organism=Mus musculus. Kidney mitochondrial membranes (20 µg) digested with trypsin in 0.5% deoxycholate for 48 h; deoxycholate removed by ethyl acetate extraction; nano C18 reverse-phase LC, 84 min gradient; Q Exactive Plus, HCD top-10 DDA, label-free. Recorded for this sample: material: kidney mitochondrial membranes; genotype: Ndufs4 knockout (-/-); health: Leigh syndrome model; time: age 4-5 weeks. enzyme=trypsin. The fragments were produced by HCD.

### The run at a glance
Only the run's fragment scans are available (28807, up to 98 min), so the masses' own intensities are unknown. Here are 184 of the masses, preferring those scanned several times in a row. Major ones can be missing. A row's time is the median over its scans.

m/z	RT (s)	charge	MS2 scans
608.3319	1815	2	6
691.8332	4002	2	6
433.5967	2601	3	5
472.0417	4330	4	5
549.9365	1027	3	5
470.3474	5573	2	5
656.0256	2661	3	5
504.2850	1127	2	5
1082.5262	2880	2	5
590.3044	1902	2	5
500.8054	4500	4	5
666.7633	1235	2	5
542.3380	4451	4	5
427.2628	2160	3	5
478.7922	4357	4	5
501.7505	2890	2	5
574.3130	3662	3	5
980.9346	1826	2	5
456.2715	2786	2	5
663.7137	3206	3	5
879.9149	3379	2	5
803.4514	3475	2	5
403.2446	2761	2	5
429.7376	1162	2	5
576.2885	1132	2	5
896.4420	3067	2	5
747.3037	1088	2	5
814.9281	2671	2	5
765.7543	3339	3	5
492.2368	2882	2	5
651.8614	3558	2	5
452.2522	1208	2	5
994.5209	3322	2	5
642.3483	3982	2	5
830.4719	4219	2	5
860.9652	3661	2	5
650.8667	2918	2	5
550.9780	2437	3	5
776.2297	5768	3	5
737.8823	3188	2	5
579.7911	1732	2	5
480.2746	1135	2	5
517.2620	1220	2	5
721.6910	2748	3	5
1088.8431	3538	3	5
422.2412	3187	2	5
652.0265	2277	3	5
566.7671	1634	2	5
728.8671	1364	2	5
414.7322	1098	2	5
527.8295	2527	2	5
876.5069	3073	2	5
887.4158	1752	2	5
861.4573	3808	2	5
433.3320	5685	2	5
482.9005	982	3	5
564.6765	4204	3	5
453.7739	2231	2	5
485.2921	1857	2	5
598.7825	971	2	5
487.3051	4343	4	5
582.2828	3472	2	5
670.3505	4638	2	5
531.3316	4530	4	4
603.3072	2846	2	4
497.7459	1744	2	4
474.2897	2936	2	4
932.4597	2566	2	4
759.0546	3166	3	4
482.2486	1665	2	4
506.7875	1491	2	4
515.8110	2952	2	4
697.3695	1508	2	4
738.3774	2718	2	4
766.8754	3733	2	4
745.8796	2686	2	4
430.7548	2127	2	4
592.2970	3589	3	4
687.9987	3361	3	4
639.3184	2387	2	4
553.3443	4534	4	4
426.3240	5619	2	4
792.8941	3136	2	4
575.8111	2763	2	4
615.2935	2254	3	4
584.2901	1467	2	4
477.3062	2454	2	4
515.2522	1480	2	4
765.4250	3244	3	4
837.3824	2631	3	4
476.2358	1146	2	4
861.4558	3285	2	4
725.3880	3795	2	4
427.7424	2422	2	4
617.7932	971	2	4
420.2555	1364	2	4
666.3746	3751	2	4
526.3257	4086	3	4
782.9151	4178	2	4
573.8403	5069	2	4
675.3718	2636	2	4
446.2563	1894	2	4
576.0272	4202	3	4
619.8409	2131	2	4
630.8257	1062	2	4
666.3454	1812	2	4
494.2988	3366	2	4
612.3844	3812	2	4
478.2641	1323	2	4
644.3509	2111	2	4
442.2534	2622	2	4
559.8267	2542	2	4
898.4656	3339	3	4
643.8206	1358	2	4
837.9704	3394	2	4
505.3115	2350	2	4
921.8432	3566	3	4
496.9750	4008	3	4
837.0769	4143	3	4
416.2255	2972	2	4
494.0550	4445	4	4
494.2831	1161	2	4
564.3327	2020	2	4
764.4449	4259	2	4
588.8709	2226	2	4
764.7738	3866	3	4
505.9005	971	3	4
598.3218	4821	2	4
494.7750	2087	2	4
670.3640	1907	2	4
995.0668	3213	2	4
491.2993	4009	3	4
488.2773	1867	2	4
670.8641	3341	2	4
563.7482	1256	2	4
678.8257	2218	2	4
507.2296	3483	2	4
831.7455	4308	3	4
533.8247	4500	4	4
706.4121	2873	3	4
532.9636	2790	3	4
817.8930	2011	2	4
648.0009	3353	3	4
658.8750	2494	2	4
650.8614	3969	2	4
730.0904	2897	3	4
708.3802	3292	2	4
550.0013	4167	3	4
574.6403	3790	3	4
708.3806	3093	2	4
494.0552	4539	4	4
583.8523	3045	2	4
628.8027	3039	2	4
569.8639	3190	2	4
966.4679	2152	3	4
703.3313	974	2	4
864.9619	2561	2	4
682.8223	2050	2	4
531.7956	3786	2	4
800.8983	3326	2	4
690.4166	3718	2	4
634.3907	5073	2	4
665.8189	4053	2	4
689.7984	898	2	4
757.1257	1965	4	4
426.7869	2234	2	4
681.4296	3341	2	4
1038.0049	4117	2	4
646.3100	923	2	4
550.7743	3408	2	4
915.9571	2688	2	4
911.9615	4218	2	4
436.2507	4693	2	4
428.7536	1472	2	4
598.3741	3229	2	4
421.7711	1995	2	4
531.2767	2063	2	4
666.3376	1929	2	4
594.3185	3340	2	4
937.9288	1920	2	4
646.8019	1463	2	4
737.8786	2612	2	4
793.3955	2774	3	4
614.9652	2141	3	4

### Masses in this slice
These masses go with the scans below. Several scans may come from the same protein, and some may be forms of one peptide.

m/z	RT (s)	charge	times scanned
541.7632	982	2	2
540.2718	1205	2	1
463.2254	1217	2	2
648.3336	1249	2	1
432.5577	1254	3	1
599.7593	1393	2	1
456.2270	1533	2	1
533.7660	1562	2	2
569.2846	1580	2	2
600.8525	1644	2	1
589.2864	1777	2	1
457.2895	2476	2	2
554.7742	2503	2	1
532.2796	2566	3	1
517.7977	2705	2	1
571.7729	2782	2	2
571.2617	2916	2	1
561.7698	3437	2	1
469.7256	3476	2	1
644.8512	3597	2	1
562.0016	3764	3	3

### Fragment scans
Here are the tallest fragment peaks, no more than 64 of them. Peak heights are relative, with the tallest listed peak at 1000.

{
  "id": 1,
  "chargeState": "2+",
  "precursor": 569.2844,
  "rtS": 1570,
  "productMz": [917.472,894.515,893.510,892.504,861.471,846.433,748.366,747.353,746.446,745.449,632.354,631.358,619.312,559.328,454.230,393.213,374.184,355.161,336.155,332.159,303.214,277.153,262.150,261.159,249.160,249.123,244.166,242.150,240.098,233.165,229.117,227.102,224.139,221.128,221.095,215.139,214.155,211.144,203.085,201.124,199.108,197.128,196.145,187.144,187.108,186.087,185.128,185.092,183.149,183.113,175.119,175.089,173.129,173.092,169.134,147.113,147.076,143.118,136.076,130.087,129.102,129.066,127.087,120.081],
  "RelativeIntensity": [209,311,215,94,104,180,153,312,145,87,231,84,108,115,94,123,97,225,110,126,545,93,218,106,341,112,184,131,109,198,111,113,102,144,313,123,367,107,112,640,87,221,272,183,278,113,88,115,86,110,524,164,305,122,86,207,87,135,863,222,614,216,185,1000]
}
Potential peptides:
1. KYTPEQVAMA, favoured
Protein: Fructose-bisphosphate aldolase B (Aldob, Q91Y97), if the peptide is right
Annotated peaks:
| m/z | ion |
|---|---|
| 136.076 | imm. Y |
| 221.095 | y2 |
| 917.472 | b8 |
| 846.433 | b7 |
| 393.213 | b3 |
| 203.085 | y2-H2O |
| 619.312 | b5 |
| 374.184 | b6^2 |

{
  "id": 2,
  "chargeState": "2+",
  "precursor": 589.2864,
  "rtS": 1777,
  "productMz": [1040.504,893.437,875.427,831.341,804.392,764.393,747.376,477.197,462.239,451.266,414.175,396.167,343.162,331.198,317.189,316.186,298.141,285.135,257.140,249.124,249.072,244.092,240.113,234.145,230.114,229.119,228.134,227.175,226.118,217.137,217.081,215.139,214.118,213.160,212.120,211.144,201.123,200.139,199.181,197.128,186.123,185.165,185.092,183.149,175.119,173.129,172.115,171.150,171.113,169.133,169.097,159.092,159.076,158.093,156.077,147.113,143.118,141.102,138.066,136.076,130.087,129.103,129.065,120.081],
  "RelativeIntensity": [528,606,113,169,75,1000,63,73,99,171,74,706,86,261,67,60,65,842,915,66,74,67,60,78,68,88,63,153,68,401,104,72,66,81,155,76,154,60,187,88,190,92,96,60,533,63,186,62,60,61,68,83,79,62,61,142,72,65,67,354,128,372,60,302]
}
Potential peptides:
1. HFEPSEYIR, secure
Protein: Aconitate hydratase, mitochondrial (Aco2, Q99KI0)
Annotated peaks:
| m/z | ion |
|---|---|
| 764.393 | y6 |
| 257.140 | a2 |
| 285.135 | b2 |
| 396.167 | b3-H2O |
| 893.437 | y7 |
| 175.119 | y1 |
| 1040.504 | y8 |
| 136.076 | imm. Y |
| 120.081 | imm. F |
| 451.266 | y3 |
| 875.427 | y7-H2O |
| 217.081 | int SE |
| 185.092 | int PS |
| 414.175 | b3 |
| 477.197 | int PSEY |
| 158.093 | y1-NH3 |

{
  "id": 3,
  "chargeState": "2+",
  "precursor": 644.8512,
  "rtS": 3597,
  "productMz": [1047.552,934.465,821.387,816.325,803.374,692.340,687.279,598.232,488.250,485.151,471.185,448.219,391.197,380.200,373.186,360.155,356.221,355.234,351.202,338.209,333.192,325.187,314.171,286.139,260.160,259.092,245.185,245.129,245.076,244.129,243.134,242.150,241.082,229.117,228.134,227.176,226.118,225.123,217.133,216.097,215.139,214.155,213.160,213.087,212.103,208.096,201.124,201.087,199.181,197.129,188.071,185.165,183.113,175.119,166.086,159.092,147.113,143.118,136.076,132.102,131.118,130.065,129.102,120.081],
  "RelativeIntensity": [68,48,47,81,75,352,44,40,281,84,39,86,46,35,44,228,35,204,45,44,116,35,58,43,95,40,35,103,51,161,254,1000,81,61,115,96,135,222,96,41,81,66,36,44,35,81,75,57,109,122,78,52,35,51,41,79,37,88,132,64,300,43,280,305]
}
Potential peptides:
1. LQLLEPFDKW, secure
Protein: Aconitate hydratase, mitochondrial (Aco2, Q99KI0)
Annotated peaks:
| m/z | ion |
|---|---|
| 242.150 | b2 |
| 692.340 | y5 |
| 120.081 | imm. F |
| 488.250 | int PFDK |
| 360.155 | int PFD |
| 225.123 | b2-NH3 |
| 355.234 | b3 |
| 333.192 | y2 |
| 448.219 | y3 |
| 159.092 | imm. W |
| 803.374 | y6-H2O |
| 1047.552 | y8 |
| 214.155 | a2 |
| 934.465 | y7 |
| 821.387 | y6 |
| 391.197 | int FDK |
| 338.209 | b3-NH3 |

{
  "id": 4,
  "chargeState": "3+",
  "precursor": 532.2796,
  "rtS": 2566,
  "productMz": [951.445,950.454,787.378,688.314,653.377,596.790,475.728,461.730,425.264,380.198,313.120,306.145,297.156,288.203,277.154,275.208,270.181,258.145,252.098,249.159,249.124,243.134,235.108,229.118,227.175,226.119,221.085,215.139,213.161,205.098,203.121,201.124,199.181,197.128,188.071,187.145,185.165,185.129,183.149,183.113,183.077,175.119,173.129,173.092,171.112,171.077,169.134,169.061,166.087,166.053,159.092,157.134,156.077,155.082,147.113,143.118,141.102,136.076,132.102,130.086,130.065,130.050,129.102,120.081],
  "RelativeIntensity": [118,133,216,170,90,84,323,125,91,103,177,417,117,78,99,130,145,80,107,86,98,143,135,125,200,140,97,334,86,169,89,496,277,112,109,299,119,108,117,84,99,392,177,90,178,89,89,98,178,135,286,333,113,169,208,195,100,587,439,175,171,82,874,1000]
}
Potential peptides:
1. ALNDHHVYLEGTLL, favoured
Protein: Fructose-bisphosphate aldolase B (Aldob, Q91Y97), if the peptide is right
Annotated peaks:
| m/z | ion |
|---|---|
| 136.076 | imm. Y |
| 132.102 | y1 |
| 157.134 | a2 |
| 475.728 | b8^2 |
| 787.378 | b7 |
| 227.175 | y2-H2O |
| 688.314 | b6 |
| 950.454 | b8 |
| 185.129 | b2 |
| 596.790 | b10^2 |

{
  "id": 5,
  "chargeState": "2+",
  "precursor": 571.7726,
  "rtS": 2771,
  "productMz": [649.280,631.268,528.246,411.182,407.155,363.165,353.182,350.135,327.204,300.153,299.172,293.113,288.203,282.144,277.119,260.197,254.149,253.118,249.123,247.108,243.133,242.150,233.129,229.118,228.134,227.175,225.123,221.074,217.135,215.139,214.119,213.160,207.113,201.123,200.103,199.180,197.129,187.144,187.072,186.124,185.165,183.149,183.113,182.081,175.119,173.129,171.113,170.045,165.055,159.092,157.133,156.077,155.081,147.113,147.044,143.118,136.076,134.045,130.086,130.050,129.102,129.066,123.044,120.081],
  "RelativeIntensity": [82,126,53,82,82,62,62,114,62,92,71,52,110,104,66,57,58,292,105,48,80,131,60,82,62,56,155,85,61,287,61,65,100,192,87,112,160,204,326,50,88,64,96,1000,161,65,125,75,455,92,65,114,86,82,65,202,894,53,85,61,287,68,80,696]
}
Potential peptides:
1. ELGEYGLQAY, secure
Protein: Aldehyde dehydrogenase, mitochondrial (Aldh2, P47738)
Annotated peaks:
| m/z | ion |
|---|---|
| 182.081 | y1 |
| 136.076 | imm. Y |
| 253.118 | y2 |
| 215.139 | a2 |
| 225.123 | b2-H2O |
| 631.268 | b6-H2O |
| 350.135 | int GEY |
| 282.144 | b3-H2O |
| 300.153 | b3 |
| 407.155 | int GEYG |
| 649.280 | b6 |
| 411.182 | b4-H2O |
| 243.133 | b2 |
| 299.172 | int GLQ |
| 363.165 | y3-H2O |

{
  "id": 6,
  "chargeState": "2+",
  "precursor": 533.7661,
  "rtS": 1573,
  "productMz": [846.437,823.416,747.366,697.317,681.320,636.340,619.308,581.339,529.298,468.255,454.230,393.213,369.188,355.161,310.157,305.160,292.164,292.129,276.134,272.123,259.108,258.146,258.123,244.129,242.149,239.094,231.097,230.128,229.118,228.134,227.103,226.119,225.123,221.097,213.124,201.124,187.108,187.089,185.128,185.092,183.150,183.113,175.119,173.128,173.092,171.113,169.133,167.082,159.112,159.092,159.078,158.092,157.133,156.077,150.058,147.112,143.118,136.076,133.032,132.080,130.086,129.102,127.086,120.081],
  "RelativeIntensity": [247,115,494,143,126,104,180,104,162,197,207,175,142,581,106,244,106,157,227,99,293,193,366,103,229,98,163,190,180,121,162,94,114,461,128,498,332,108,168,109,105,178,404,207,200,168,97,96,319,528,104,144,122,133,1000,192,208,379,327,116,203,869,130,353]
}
Potential peptides:
1. KYTPEQVAM, secure
Protein: Fructose-bisphosphate aldolase B (Aldob, Q91Y97)
Annotated peaks:
| m/z | ion |
|---|---|
| 150.058 | y1 |
| 355.161 | int PEQ |
| 747.366 | b6 |
| 221.097 | y2 |
| 136.076 | imm. Y |
| 846.437 | b7 |
| 454.230 | int PEQV |
| 619.308 | b5 |
| 393.213 | b3 |
| 310.157 | b5^2 |
| 292.164 | b2 |

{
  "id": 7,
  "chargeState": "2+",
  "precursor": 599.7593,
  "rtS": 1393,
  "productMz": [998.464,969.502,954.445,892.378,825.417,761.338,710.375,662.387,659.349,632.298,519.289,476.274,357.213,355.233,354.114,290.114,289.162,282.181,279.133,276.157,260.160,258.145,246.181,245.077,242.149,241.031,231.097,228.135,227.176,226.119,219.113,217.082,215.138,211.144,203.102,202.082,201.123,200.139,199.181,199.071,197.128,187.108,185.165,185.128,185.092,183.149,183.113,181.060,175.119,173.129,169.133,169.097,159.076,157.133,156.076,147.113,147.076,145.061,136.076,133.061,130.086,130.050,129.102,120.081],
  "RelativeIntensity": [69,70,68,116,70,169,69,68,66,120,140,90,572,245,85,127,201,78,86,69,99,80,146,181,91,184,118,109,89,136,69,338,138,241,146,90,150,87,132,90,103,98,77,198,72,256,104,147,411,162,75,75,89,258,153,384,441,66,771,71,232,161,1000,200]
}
Potential peptides:
1. DEEDYATEVK, secure
Protein: Protein disulfide-isomerase A4 (Pdia4, P08003)
Annotated peaks:
| m/z | ion |
|---|---|
| 129.102 | y1-H2O |
| 136.076 | imm. Y |
| 357.213 | y3-H2O |
| 147.113 | y1 |
| 217.082 | a2 |
| 130.086 | y1-NH3 |
| 245.077 | b2 |
| 246.181 | y2 |
| 476.274 | y4 |
| 710.375 | y6 |
| 954.445 | y8 |

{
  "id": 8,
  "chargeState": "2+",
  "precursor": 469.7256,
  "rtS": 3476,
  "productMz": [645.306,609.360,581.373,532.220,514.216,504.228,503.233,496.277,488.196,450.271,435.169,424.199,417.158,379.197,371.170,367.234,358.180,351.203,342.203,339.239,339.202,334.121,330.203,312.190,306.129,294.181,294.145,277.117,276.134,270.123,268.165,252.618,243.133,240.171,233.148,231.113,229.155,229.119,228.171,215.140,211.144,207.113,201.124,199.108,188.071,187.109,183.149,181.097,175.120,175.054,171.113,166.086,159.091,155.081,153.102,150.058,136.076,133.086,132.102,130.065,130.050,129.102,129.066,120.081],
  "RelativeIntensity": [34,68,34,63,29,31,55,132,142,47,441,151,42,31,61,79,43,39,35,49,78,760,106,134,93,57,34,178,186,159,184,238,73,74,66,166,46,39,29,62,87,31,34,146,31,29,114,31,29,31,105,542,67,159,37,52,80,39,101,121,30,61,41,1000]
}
Potential peptides:
1. M[Oxidation]WTPLQF, secure
Protein: Peroxisomal membrane protein 2 (Pxmp2, Q5D073)
Annotated peaks:
| m/z | ion |
|---|---|
| 120.081 | imm. F |
| 334.121 | b2 |
| 166.086 | y1 |
| 435.169 | b3 |
| 276.134 | y2-H2O |
| 277.117 | y2-NH3 |
| 270.123 | b2-CH4SO |
| 199.108 | int TP |
| 312.190 | int TPL |
| 183.149 | int PL-CO |
| 171.113 | int TP-CO |
| 306.129 | a2 |
| 211.144 | int PL |
| 339.202 | int PLQ |
| 159.091 | imm. W |
| 532.220 | b4 |
| 371.170 | b3-CH4SO |
| 294.181 | int TPL-H2O |
| 417.158 | b3-H2O |
| 645.306 | b5 |
| 294.145 | y2 |
| 504.228 | a4 |
| 181.097 | int TP-H2O |
| 514.216 | b4-H2O |

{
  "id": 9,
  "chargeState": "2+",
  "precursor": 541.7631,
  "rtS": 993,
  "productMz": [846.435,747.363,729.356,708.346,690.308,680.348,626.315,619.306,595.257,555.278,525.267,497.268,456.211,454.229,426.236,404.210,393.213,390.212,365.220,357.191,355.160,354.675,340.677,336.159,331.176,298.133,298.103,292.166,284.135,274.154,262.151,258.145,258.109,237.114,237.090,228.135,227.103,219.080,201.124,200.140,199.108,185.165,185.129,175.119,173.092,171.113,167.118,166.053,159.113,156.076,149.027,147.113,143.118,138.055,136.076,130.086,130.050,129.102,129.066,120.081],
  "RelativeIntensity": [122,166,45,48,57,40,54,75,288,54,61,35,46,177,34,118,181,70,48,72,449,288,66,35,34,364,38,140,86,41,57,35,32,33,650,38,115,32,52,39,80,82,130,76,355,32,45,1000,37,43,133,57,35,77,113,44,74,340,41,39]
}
Compared with scan 6, this peptide measures about 15.99 Da heavier. The peaks in common include scan 6's b2, b3, b5, b6 and b7. Shifted by that mass: that scan's y1 to 166.053, y2 to 237.090.
Potential peptides:
1. KYTPEQVAM[Oxidation], secure
Protein: Fructose-bisphosphate aldolase B (Aldob, Q91Y97)
Annotated peaks:
| m/z | ion |
|---|---|
| 166.053 | y1 |
| 237.090 | y2 |
| 355.160 | int PEQ |
| 173.092 | y2-CH4SO |
| 393.213 | b3 |
| 454.229 | int PEQV |
| 747.363 | b6 |
| 292.166 | b2 |
| 846.435 | b7 |
| 136.076 | imm. Y |
| 619.306 | b5 |
| 525.267 | int PEQVA |
| 690.308 | y6 |
| 626.315 | y6-CH4SO |
| 365.220 | a3 |
| 456.211 | int TPEQ |
| 729.356 | b6-H2O |
| 274.154 | b2-H2O |
| 336.159 | y3 |
| 219.080 | y2-H2O |

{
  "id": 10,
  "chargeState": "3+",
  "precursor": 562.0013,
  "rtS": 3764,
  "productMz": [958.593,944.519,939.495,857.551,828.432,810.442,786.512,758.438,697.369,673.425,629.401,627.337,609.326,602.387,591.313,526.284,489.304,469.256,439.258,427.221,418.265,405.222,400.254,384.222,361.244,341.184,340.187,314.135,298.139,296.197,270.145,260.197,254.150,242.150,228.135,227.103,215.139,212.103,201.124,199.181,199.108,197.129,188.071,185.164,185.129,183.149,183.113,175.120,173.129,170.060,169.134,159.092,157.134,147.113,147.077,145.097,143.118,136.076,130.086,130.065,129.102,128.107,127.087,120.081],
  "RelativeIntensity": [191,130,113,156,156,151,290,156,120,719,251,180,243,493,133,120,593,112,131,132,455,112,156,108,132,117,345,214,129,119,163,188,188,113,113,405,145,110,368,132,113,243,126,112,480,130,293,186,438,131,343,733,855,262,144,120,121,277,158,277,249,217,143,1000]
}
Potential peptides:
1. VTSPEIVTALAIAGTLK, secure
Protein: Aconitate hydratase, mitochondrial (Aco2, Q99KI0)
Annotated peaks:
| m/z | ion |
|---|---|
| 673.425 | y7 |
| 489.304 | y5 |
| 602.387 | y6 |
| 418.265 | y4 |
| 173.129 | a2 |
| 201.124 | b2 |
| 340.187 | int PEI |
| 183.113 | b2-H2O |
| 786.512 | y8 |
| 147.113 | y1 |
| 129.102 | y1-H2O |
| 609.326 | b6-H2O |
| 314.135 | int SPE |
| 958.593 | y10 |
| 260.197 | y2 |
| 627.337 | b6 |
| 270.145 | b3-H2O |
| 130.086 | y1-NH3 |
| 857.551 | y9 |
| 400.254 | y4-H2O |
| 361.244 | y3 |
| 427.221 | int SPEI |
| 439.258 | int PEIV |
| 242.150 | int IAG |

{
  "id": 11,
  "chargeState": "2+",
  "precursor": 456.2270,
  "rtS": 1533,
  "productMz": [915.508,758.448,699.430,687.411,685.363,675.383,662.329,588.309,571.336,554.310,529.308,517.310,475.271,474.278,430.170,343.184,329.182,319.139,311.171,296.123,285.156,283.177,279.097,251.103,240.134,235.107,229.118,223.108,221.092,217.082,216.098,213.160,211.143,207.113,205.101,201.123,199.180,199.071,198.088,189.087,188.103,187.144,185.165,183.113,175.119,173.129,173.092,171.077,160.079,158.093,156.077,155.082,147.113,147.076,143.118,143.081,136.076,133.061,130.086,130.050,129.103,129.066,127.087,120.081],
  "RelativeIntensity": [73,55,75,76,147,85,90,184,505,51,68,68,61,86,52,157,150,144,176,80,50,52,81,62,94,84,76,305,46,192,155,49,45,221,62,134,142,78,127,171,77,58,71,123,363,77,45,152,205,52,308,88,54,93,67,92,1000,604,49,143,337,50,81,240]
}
Potential peptides:
1. NTIVTSYN, secure
Protein: Aconitate hydratase, mitochondrial (Aco2, Q99KI0)
Annotated peaks:
| m/z | ion |
|---|---|
| 136.076 | imm. Y |
| 133.061 | y1 |
| 311.171 | b3-H2O |
| 216.098 | b2 |
| 329.182 | b3 |
| 198.088 | b2-H2O |
| 279.097 | y2-NH3 |
| 296.123 | y2 |
| 199.071 | b2-NH3 |
| 188.103 | a2 |

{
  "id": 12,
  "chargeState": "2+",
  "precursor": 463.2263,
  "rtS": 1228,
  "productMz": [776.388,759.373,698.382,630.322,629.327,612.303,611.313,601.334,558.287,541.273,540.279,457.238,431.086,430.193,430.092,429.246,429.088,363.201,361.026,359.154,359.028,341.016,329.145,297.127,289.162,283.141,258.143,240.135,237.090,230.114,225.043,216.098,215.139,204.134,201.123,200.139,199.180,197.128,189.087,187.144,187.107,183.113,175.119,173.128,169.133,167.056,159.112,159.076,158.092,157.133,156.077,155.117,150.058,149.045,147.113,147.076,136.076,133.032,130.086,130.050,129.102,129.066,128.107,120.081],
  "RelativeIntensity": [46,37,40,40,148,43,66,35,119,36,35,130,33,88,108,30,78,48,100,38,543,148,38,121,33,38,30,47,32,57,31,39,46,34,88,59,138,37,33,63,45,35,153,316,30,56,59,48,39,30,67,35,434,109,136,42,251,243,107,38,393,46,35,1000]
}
Potential peptides:
1. KATQEAFM, secure
Protein: Fructose-bisphosphate aldolase B (Aldob, Q91Y97)
Annotated peaks:
| m/z | ion |
|---|---|
| 120.081 | imm. F |
| 150.058 | y1 |
| 629.327 | b6 |
| 297.127 | y2 |
| 558.287 | b5 |
| 430.193 | int ATQE |
| 611.313 | b6-H2O |
| 200.139 | b2 |
| 776.388 | b7 |
| 612.303 | b6-NH3 |
| 359.154 | int TQE |
| 329.145 | int QEA |
| 759.373 | b7-NH3 |
| 540.279 | b5-H2O |
| 183.113 | b2-NH3 |
| 601.334 | a6 |
| 429.246 | b4 |

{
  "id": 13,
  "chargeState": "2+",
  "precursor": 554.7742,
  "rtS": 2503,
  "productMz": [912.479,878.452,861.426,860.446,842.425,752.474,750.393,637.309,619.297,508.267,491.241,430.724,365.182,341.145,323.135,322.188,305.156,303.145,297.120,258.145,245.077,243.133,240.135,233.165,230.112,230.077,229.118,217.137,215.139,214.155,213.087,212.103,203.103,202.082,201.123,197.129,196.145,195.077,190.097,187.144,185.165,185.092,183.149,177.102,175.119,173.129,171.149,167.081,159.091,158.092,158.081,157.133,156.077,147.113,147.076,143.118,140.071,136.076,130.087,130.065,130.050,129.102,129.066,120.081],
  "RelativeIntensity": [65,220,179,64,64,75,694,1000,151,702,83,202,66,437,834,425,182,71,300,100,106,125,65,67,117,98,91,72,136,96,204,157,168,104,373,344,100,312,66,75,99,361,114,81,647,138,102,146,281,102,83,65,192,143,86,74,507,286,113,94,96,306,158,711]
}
Potential peptides:
1. ETQIEWFR, secure
Protein: Aconitate hydratase, mitochondrial (Aco2, Q99KI0)
Annotated peaks:
| m/z | ion |
|---|---|
| 637.309 | y4 |
| 120.081 | imm. F |
| 508.267 | y3 |
| 750.393 | y5 |
| 175.119 | y1 |
| 341.145 | b3-H2O |
| 322.188 | y2 |
| 159.091 | imm. W |
| 878.452 | y6 |
| 213.087 | b2-H2O |
| 430.724 | y6-H2O^2 |
| 861.426 | y6-NH3 |
| 203.103 | a2 |
| 212.103 | int TQ-H2O |
| 619.297 | y4-H2O |
| 215.139 | int IE-CO |
| 243.133 | int IE |
| 230.112 | int TQ |
| 158.092 | y1-NH3 |
| 491.241 | y3-NH3 |
| 860.446 | y6-H2O |

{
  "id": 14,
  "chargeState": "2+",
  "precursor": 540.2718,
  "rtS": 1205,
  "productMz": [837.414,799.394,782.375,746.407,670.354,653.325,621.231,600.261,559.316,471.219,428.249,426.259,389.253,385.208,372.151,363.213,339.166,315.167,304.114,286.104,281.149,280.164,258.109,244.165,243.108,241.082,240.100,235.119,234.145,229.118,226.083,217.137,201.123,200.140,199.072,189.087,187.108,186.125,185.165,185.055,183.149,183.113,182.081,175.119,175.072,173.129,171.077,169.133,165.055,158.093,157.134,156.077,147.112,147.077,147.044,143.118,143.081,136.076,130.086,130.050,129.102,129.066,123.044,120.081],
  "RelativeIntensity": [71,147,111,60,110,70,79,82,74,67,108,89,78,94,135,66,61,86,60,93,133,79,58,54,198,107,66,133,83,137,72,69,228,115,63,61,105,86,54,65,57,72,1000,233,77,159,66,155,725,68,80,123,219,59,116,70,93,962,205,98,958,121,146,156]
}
Potential peptides:
1. AKDINQEVY, secure
Protein: Aconitate hydratase, mitochondrial (Aco2, Q99KI0)
Annotated peaks:
| m/z | ion |
|---|---|
| 182.081 | y1 |
| 136.076 | imm. Y |
| 799.394 | b7 |
| 372.151 | int NQE |
| 281.149 | y2 |
| 200.140 | b2 |
| 782.375 | b7-NH3 |
| 670.354 | b6 |
| 428.249 | b4 |
| 315.167 | b3 |
| 183.113 | b2-NH3 |
| 653.325 | b6-NH3 |
| 471.219 | int DINQ |

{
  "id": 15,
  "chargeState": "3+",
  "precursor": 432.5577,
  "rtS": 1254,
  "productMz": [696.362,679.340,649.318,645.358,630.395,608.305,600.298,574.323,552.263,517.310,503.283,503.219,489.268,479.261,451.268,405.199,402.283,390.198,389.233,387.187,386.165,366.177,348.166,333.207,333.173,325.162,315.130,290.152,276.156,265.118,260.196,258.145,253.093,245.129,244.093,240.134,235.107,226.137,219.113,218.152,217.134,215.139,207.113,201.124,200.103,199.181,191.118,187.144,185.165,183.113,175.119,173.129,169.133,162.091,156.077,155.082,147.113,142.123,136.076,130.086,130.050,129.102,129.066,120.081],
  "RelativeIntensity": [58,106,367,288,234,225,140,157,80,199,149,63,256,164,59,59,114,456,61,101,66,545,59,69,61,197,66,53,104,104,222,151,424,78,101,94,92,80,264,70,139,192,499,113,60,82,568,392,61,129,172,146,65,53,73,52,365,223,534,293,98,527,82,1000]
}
Potential peptides:
1. DHLIEAQVGGEK, secure
Protein: Aconitate hydratase, mitochondrial (Aco2, Q99KI0)
Annotated peaks:
| m/z | ion |
|---|---|
| 366.177 | b3 |
| 129.102 | y1-H2O |
| 390.198 | y4 |
| 253.093 | b2 |
| 147.113 | y1 |
| 130.086 | y1-NH3 |
| 489.268 | y5 |
| 608.305 | b5 |
| 479.261 | b4 |
| 258.145 | y2-H2O |
| 600.298 | y6-NH3 |
| 679.340 | b6 |
| 276.156 | y2 |
| 244.093 | int GGE |
| 240.134 | b4^2 |
| 333.173 | y3 |
| 451.268 | a4 |
| 348.166 | b3-H2O |

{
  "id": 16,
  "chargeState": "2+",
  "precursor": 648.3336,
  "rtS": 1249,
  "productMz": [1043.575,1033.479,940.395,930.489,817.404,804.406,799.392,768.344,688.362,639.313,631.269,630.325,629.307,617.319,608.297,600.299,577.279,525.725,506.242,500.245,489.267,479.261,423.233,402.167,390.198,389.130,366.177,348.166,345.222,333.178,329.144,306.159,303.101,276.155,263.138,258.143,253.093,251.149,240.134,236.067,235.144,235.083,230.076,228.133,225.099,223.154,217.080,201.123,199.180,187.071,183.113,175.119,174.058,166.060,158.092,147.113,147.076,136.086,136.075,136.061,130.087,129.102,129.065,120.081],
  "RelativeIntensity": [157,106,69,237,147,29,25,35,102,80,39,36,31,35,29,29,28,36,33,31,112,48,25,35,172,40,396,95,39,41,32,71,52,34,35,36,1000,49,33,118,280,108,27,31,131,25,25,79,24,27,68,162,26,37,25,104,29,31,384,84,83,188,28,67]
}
Same neutral mass as scan 15, in a different charge state and at about the same time. Recurring here: that scan's b2, b3, b4, y1, y2, y3, y4 and y5.
Potential peptides:
1. DHLIEAQVGGEK, secure
Protein: Aconitate hydratase, mitochondrial (Aco2, Q99KI0)
Annotated peaks:
| m/z | ion |
|---|---|
| 253.093 | b2 |
| 366.177 | b3 |
| 930.489 | y9 |
| 129.102 | y1-H2O |
| 390.198 | y4 |
| 1043.575 | y10 |
| 817.404 | y8 |
| 225.099 | a2 |
| 489.267 | y5 |
| 235.083 | b2-H2O |
| 147.113 | y1 |
| 688.362 | y7 |
| 348.166 | b3-H2O |
| 130.087 | y1-NH3 |
| 251.149 | int HL |
| 479.261 | b4 |
| 333.178 | y3 |
| 258.143 | y2-H2O |
| 617.319 | y6 |
| 276.155 | y2 |
| 329.144 | int EAQ |
| 228.133 | int QV |
| 600.299 | y6-NH3 |
| 187.071 | int GE |
| 799.392 | y8-H2O |
| 223.154 | int HL-CO |

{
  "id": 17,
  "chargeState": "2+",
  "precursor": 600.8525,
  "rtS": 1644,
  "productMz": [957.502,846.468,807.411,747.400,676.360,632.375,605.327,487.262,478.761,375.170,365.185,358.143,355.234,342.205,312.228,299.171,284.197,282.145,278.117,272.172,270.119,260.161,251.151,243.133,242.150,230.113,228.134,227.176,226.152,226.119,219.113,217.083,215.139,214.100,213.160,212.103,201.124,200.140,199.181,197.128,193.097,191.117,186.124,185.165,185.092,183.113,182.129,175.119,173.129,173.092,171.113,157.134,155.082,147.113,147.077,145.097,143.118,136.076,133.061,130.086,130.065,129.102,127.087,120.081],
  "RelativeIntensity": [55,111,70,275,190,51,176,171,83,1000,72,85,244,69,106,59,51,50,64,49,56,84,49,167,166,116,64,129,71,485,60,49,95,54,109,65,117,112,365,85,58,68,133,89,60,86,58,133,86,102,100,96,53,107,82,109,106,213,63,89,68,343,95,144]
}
Potential peptides:
1. LIQVAAGSSNLK, secure
Protein: Aldehyde dehydrogenase, mitochondrial (Aldh2, P47738)
Annotated peaks:
| m/z | ion |
|---|---|
| 199.181 | a2 |
| 129.102 | y1-H2O |
| 747.400 | y8 |
| 355.234 | b3 |
| 676.360 | y7 |
| 605.327 | y6 |
| 242.150 | int VAA |
| 227.176 | b2 |
| 846.468 | y9 |
| 147.113 | y1 |
| 130.086 | y1-NH3 |
| 478.761 | y10-H2O^2 |
| 299.171 | int QVA |
| 957.502 | y10-NH3 |

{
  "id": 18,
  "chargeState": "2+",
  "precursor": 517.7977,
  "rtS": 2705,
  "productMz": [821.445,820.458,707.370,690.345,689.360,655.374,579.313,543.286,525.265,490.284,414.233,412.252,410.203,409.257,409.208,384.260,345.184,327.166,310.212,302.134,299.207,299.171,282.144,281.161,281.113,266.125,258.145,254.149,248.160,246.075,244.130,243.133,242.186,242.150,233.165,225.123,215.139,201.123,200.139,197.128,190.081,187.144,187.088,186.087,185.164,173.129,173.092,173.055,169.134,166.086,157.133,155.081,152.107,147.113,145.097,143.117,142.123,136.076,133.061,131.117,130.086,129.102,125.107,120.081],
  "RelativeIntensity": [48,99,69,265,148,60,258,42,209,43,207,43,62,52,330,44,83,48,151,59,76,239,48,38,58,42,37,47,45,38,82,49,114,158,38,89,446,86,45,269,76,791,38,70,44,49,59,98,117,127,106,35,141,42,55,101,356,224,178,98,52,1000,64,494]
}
Potential peptides:
1. LTIQGLKDF, secure
Protein: Aconitate hydratase, mitochondrial (Aco2, Q99KI0)
Annotated peaks:
| m/z | ion |
|---|---|
| 187.144 | a2 |
| 120.081 | imm. F |
| 215.139 | b2 |
| 409.208 | y3 |
| 197.128 | b2-H2O |
| 690.345 | y6-NH3 |
| 579.313 | y5 |
| 299.171 | int IQG |
| 414.233 | int GLKD |
| 242.150 | int IQ |
| 310.212 | b3-H2O |
| 689.360 | y6-H2O |
| 166.086 | y1 |
| 242.186 | int LK |
| 820.458 | y7 |
| 345.184 | y6-H2O^2 |
| 244.130 | int KD |
| 299.207 | int GLK |
| 186.087 | int QG |
| 707.370 | y6 |
| 281.113 | y2 |
| 412.252 | int IQGL |

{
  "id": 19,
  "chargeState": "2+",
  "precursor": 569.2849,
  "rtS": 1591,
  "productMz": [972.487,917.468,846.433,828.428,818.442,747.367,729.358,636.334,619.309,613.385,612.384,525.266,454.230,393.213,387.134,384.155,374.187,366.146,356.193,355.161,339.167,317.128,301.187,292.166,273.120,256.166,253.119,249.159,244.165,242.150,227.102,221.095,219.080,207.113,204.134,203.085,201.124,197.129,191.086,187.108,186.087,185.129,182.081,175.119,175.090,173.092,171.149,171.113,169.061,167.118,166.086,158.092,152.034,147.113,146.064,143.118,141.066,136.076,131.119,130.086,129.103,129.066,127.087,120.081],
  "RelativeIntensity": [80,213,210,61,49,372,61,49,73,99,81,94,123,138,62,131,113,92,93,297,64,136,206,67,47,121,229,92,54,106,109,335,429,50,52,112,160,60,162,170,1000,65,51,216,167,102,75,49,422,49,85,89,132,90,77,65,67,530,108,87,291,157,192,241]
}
Compared with scan 6, the neutral mass is about 71.04 Da heavier. Shared peaks include scan 6's b2, b3, b5, b6 and b7. Shifted by that mass: that scan's y1 to 221.095 (y2 here).
Potential peptides:
1. KYTPEQVAMA, secure
Protein: Fructose-bisphosphate aldolase B (Aldob, Q91Y97)
Annotated peaks:
| m/z | ion |
|---|---|
| 136.076 | imm. Y |
| 747.367 | b6 |
| 221.095 | y2 |
| 355.161 | int PEQ |
| 917.468 | b8 |
| 846.433 | b7 |
| 393.213 | b3 |
| 454.230 | int PEQV |
| 374.187 | b6^2 |
| 203.085 | y2-H2O |
| 525.266 | int PEQVA |
| 619.309 | b5 |
| 292.166 | b2 |
| 828.428 | b7-H2O |
| 729.358 | b6-H2O |
| 818.442 | a7 |

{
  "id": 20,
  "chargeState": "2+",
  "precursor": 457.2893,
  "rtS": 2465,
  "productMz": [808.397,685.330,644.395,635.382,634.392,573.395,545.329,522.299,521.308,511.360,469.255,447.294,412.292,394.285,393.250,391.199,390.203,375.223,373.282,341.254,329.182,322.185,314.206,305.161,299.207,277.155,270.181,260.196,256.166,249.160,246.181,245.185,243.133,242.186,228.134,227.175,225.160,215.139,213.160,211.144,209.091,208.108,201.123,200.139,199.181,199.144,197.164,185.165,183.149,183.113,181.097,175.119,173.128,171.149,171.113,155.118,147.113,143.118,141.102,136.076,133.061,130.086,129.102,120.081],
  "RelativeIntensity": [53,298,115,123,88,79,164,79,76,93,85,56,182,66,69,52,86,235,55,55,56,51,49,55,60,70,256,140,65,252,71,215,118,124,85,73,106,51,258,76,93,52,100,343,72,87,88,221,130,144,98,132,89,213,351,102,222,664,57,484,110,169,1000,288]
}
Potential peptides:
1. GIVVGIKLD, uncertain
Protein: Fructose-bisphosphate aldolase B (Aldob, Q91Y97), if the peptide is right
Annotated peaks:
| m/z | ion |
|---|---|
| 143.118 | a2 |
| 171.113 | b2 |
| 270.181 | b3 |
| 375.223 | y3 |
| 545.329 | y5 |
| 242.186 | a3 |
| 644.395 | y6 |

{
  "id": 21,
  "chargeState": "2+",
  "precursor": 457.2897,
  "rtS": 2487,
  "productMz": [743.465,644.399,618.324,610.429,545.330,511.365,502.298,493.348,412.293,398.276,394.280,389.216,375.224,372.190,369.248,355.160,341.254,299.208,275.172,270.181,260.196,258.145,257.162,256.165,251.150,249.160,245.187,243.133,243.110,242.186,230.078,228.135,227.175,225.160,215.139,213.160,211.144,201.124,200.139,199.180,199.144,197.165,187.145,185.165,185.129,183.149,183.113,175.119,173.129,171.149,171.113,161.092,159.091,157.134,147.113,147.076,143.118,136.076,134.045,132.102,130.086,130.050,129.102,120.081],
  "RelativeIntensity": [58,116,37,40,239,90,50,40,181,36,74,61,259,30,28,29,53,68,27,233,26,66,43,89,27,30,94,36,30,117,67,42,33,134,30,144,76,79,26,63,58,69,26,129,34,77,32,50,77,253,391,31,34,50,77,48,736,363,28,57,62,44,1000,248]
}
Potential peptides:
1. GIVVGIKLD, probable
Protein: Fructose-bisphosphate aldolase B (Aldob, Q91Y97)
Annotated peaks:
| m/z | ion |
|---|---|
| 143.118 | a2 |
| 171.113 | b2 |
| 375.224 | y3 |
| 545.330 | y5 |
| 270.181 | b3 |
| 412.293 | int GIKL |
| 242.186 | a3 |
| 644.399 | y6 |
| 256.165 | int VVG |
| 299.208 | int GIK |
| 743.465 | y7 |
| 341.254 | a4 |
| 398.276 | int VGIK |
| 134.045 | y1 |
| 369.248 | b4 |

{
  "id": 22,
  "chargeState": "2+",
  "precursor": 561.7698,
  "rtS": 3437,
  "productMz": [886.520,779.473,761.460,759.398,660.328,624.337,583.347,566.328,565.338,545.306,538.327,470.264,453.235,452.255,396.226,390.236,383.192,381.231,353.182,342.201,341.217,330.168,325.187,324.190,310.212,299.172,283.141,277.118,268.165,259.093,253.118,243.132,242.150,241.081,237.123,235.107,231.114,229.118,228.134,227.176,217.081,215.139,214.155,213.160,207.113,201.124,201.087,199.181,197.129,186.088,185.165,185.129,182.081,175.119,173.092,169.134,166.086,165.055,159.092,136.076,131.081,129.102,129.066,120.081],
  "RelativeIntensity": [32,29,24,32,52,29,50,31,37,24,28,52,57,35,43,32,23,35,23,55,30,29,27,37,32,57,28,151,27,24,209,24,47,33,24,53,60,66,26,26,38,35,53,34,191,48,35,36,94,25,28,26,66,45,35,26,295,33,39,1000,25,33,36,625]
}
Potential peptides: no peptide assigned

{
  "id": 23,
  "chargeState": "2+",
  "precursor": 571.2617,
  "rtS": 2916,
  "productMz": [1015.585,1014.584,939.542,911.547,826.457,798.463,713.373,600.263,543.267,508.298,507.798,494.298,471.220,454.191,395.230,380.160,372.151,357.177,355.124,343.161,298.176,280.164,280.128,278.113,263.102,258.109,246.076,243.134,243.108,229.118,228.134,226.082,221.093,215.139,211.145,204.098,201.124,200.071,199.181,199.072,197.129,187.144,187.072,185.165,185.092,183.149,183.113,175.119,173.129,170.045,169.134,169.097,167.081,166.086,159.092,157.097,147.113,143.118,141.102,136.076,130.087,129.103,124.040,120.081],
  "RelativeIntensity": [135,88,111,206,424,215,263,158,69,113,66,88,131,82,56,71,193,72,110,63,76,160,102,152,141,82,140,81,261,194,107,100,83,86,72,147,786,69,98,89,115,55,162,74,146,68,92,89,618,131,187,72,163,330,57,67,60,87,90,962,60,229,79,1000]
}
Potential peptides:
1. DINQEVYNF, probable
Protein: Aconitate hydratase, mitochondrial (Aco2, Q99KI0)
Annotated peaks:
| m/z | ion |
|---|---|
| 120.081 | imm. F |
| 136.076 | imm. Y |
| 201.124 | a2 |
| 166.086 | y1 |
| 229.118 | b2 |
| 372.151 | int NQE |
| 600.263 | b5 |
| 263.102 | y2-NH3 |
| 471.220 | b4 |
| 280.128 | y2 |
| 454.191 | b4-NH3 |
| 357.177 | int QEV |
| 343.161 | b3 |

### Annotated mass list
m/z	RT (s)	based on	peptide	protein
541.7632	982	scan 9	KYTPEQVAM[Oxidation]	Aldob
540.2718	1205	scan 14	AKDINQEVY	Aco2
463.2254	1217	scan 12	KATQEAFM	Aldob
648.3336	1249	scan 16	DHLIEAQVGGEK	Aco2
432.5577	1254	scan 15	DHLIEAQVGGEK	Aco2
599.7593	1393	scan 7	DEEDYATEVK	Pdia4
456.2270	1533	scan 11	NTIVTSYN	Aco2
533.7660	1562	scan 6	KYTPEQVAM	Aldob
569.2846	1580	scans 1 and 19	KYTPEQVAMA	Aldob
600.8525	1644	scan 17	LIQVAAGSSNLK	Aldh2
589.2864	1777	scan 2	HFEPSEYIR	Aco2
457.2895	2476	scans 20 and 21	GIVVGIKLD	Aldob
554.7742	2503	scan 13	ETQIEWFR	Aco2
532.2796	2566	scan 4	ALNDHHVYLEGTLL (uncertain)	Aldob, if the peptide is right
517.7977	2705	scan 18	LTIQGLKDF	Aco2
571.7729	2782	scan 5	ELGEYGLQAY	Aldh2
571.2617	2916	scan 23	DINQEVYNF	Aco2
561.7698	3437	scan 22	unknown	-
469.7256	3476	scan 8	M[Oxidation]WTPLQF	Pxmp2
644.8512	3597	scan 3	LQLLEPFDKW	Aco2
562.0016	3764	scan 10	VTSPEIVTALAIAGTLK	Aco2

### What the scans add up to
- Scans 2, 3, 10, 11, 13, 14, 15, 16, 18 and 23: 9 peptides of Aconitate hydratase, mitochondrial (Aco2, Q99KI0). These scans cover residues 36-44, 127-138, 143-153, 466-473, 490-506, 565-574, 724-732 and 760-767 of its 780 residues.
- Scans 5 and 17: 2 peptides of Aldehyde dehydrogenase, mitochondrial (Aldh2, P47738). These scans cover residues 271-282 and 495-504 of its 519 residues.
- Scans 6, 9, 12, 19 and 21: 4 peptides of Fructose-bisphosphate aldolase B (Aldob, Q91Y97). These scans cover residues 102-110, 243-252 and 322-329 of its 364 residues. Scans 1, 4 and 20 may belong here too.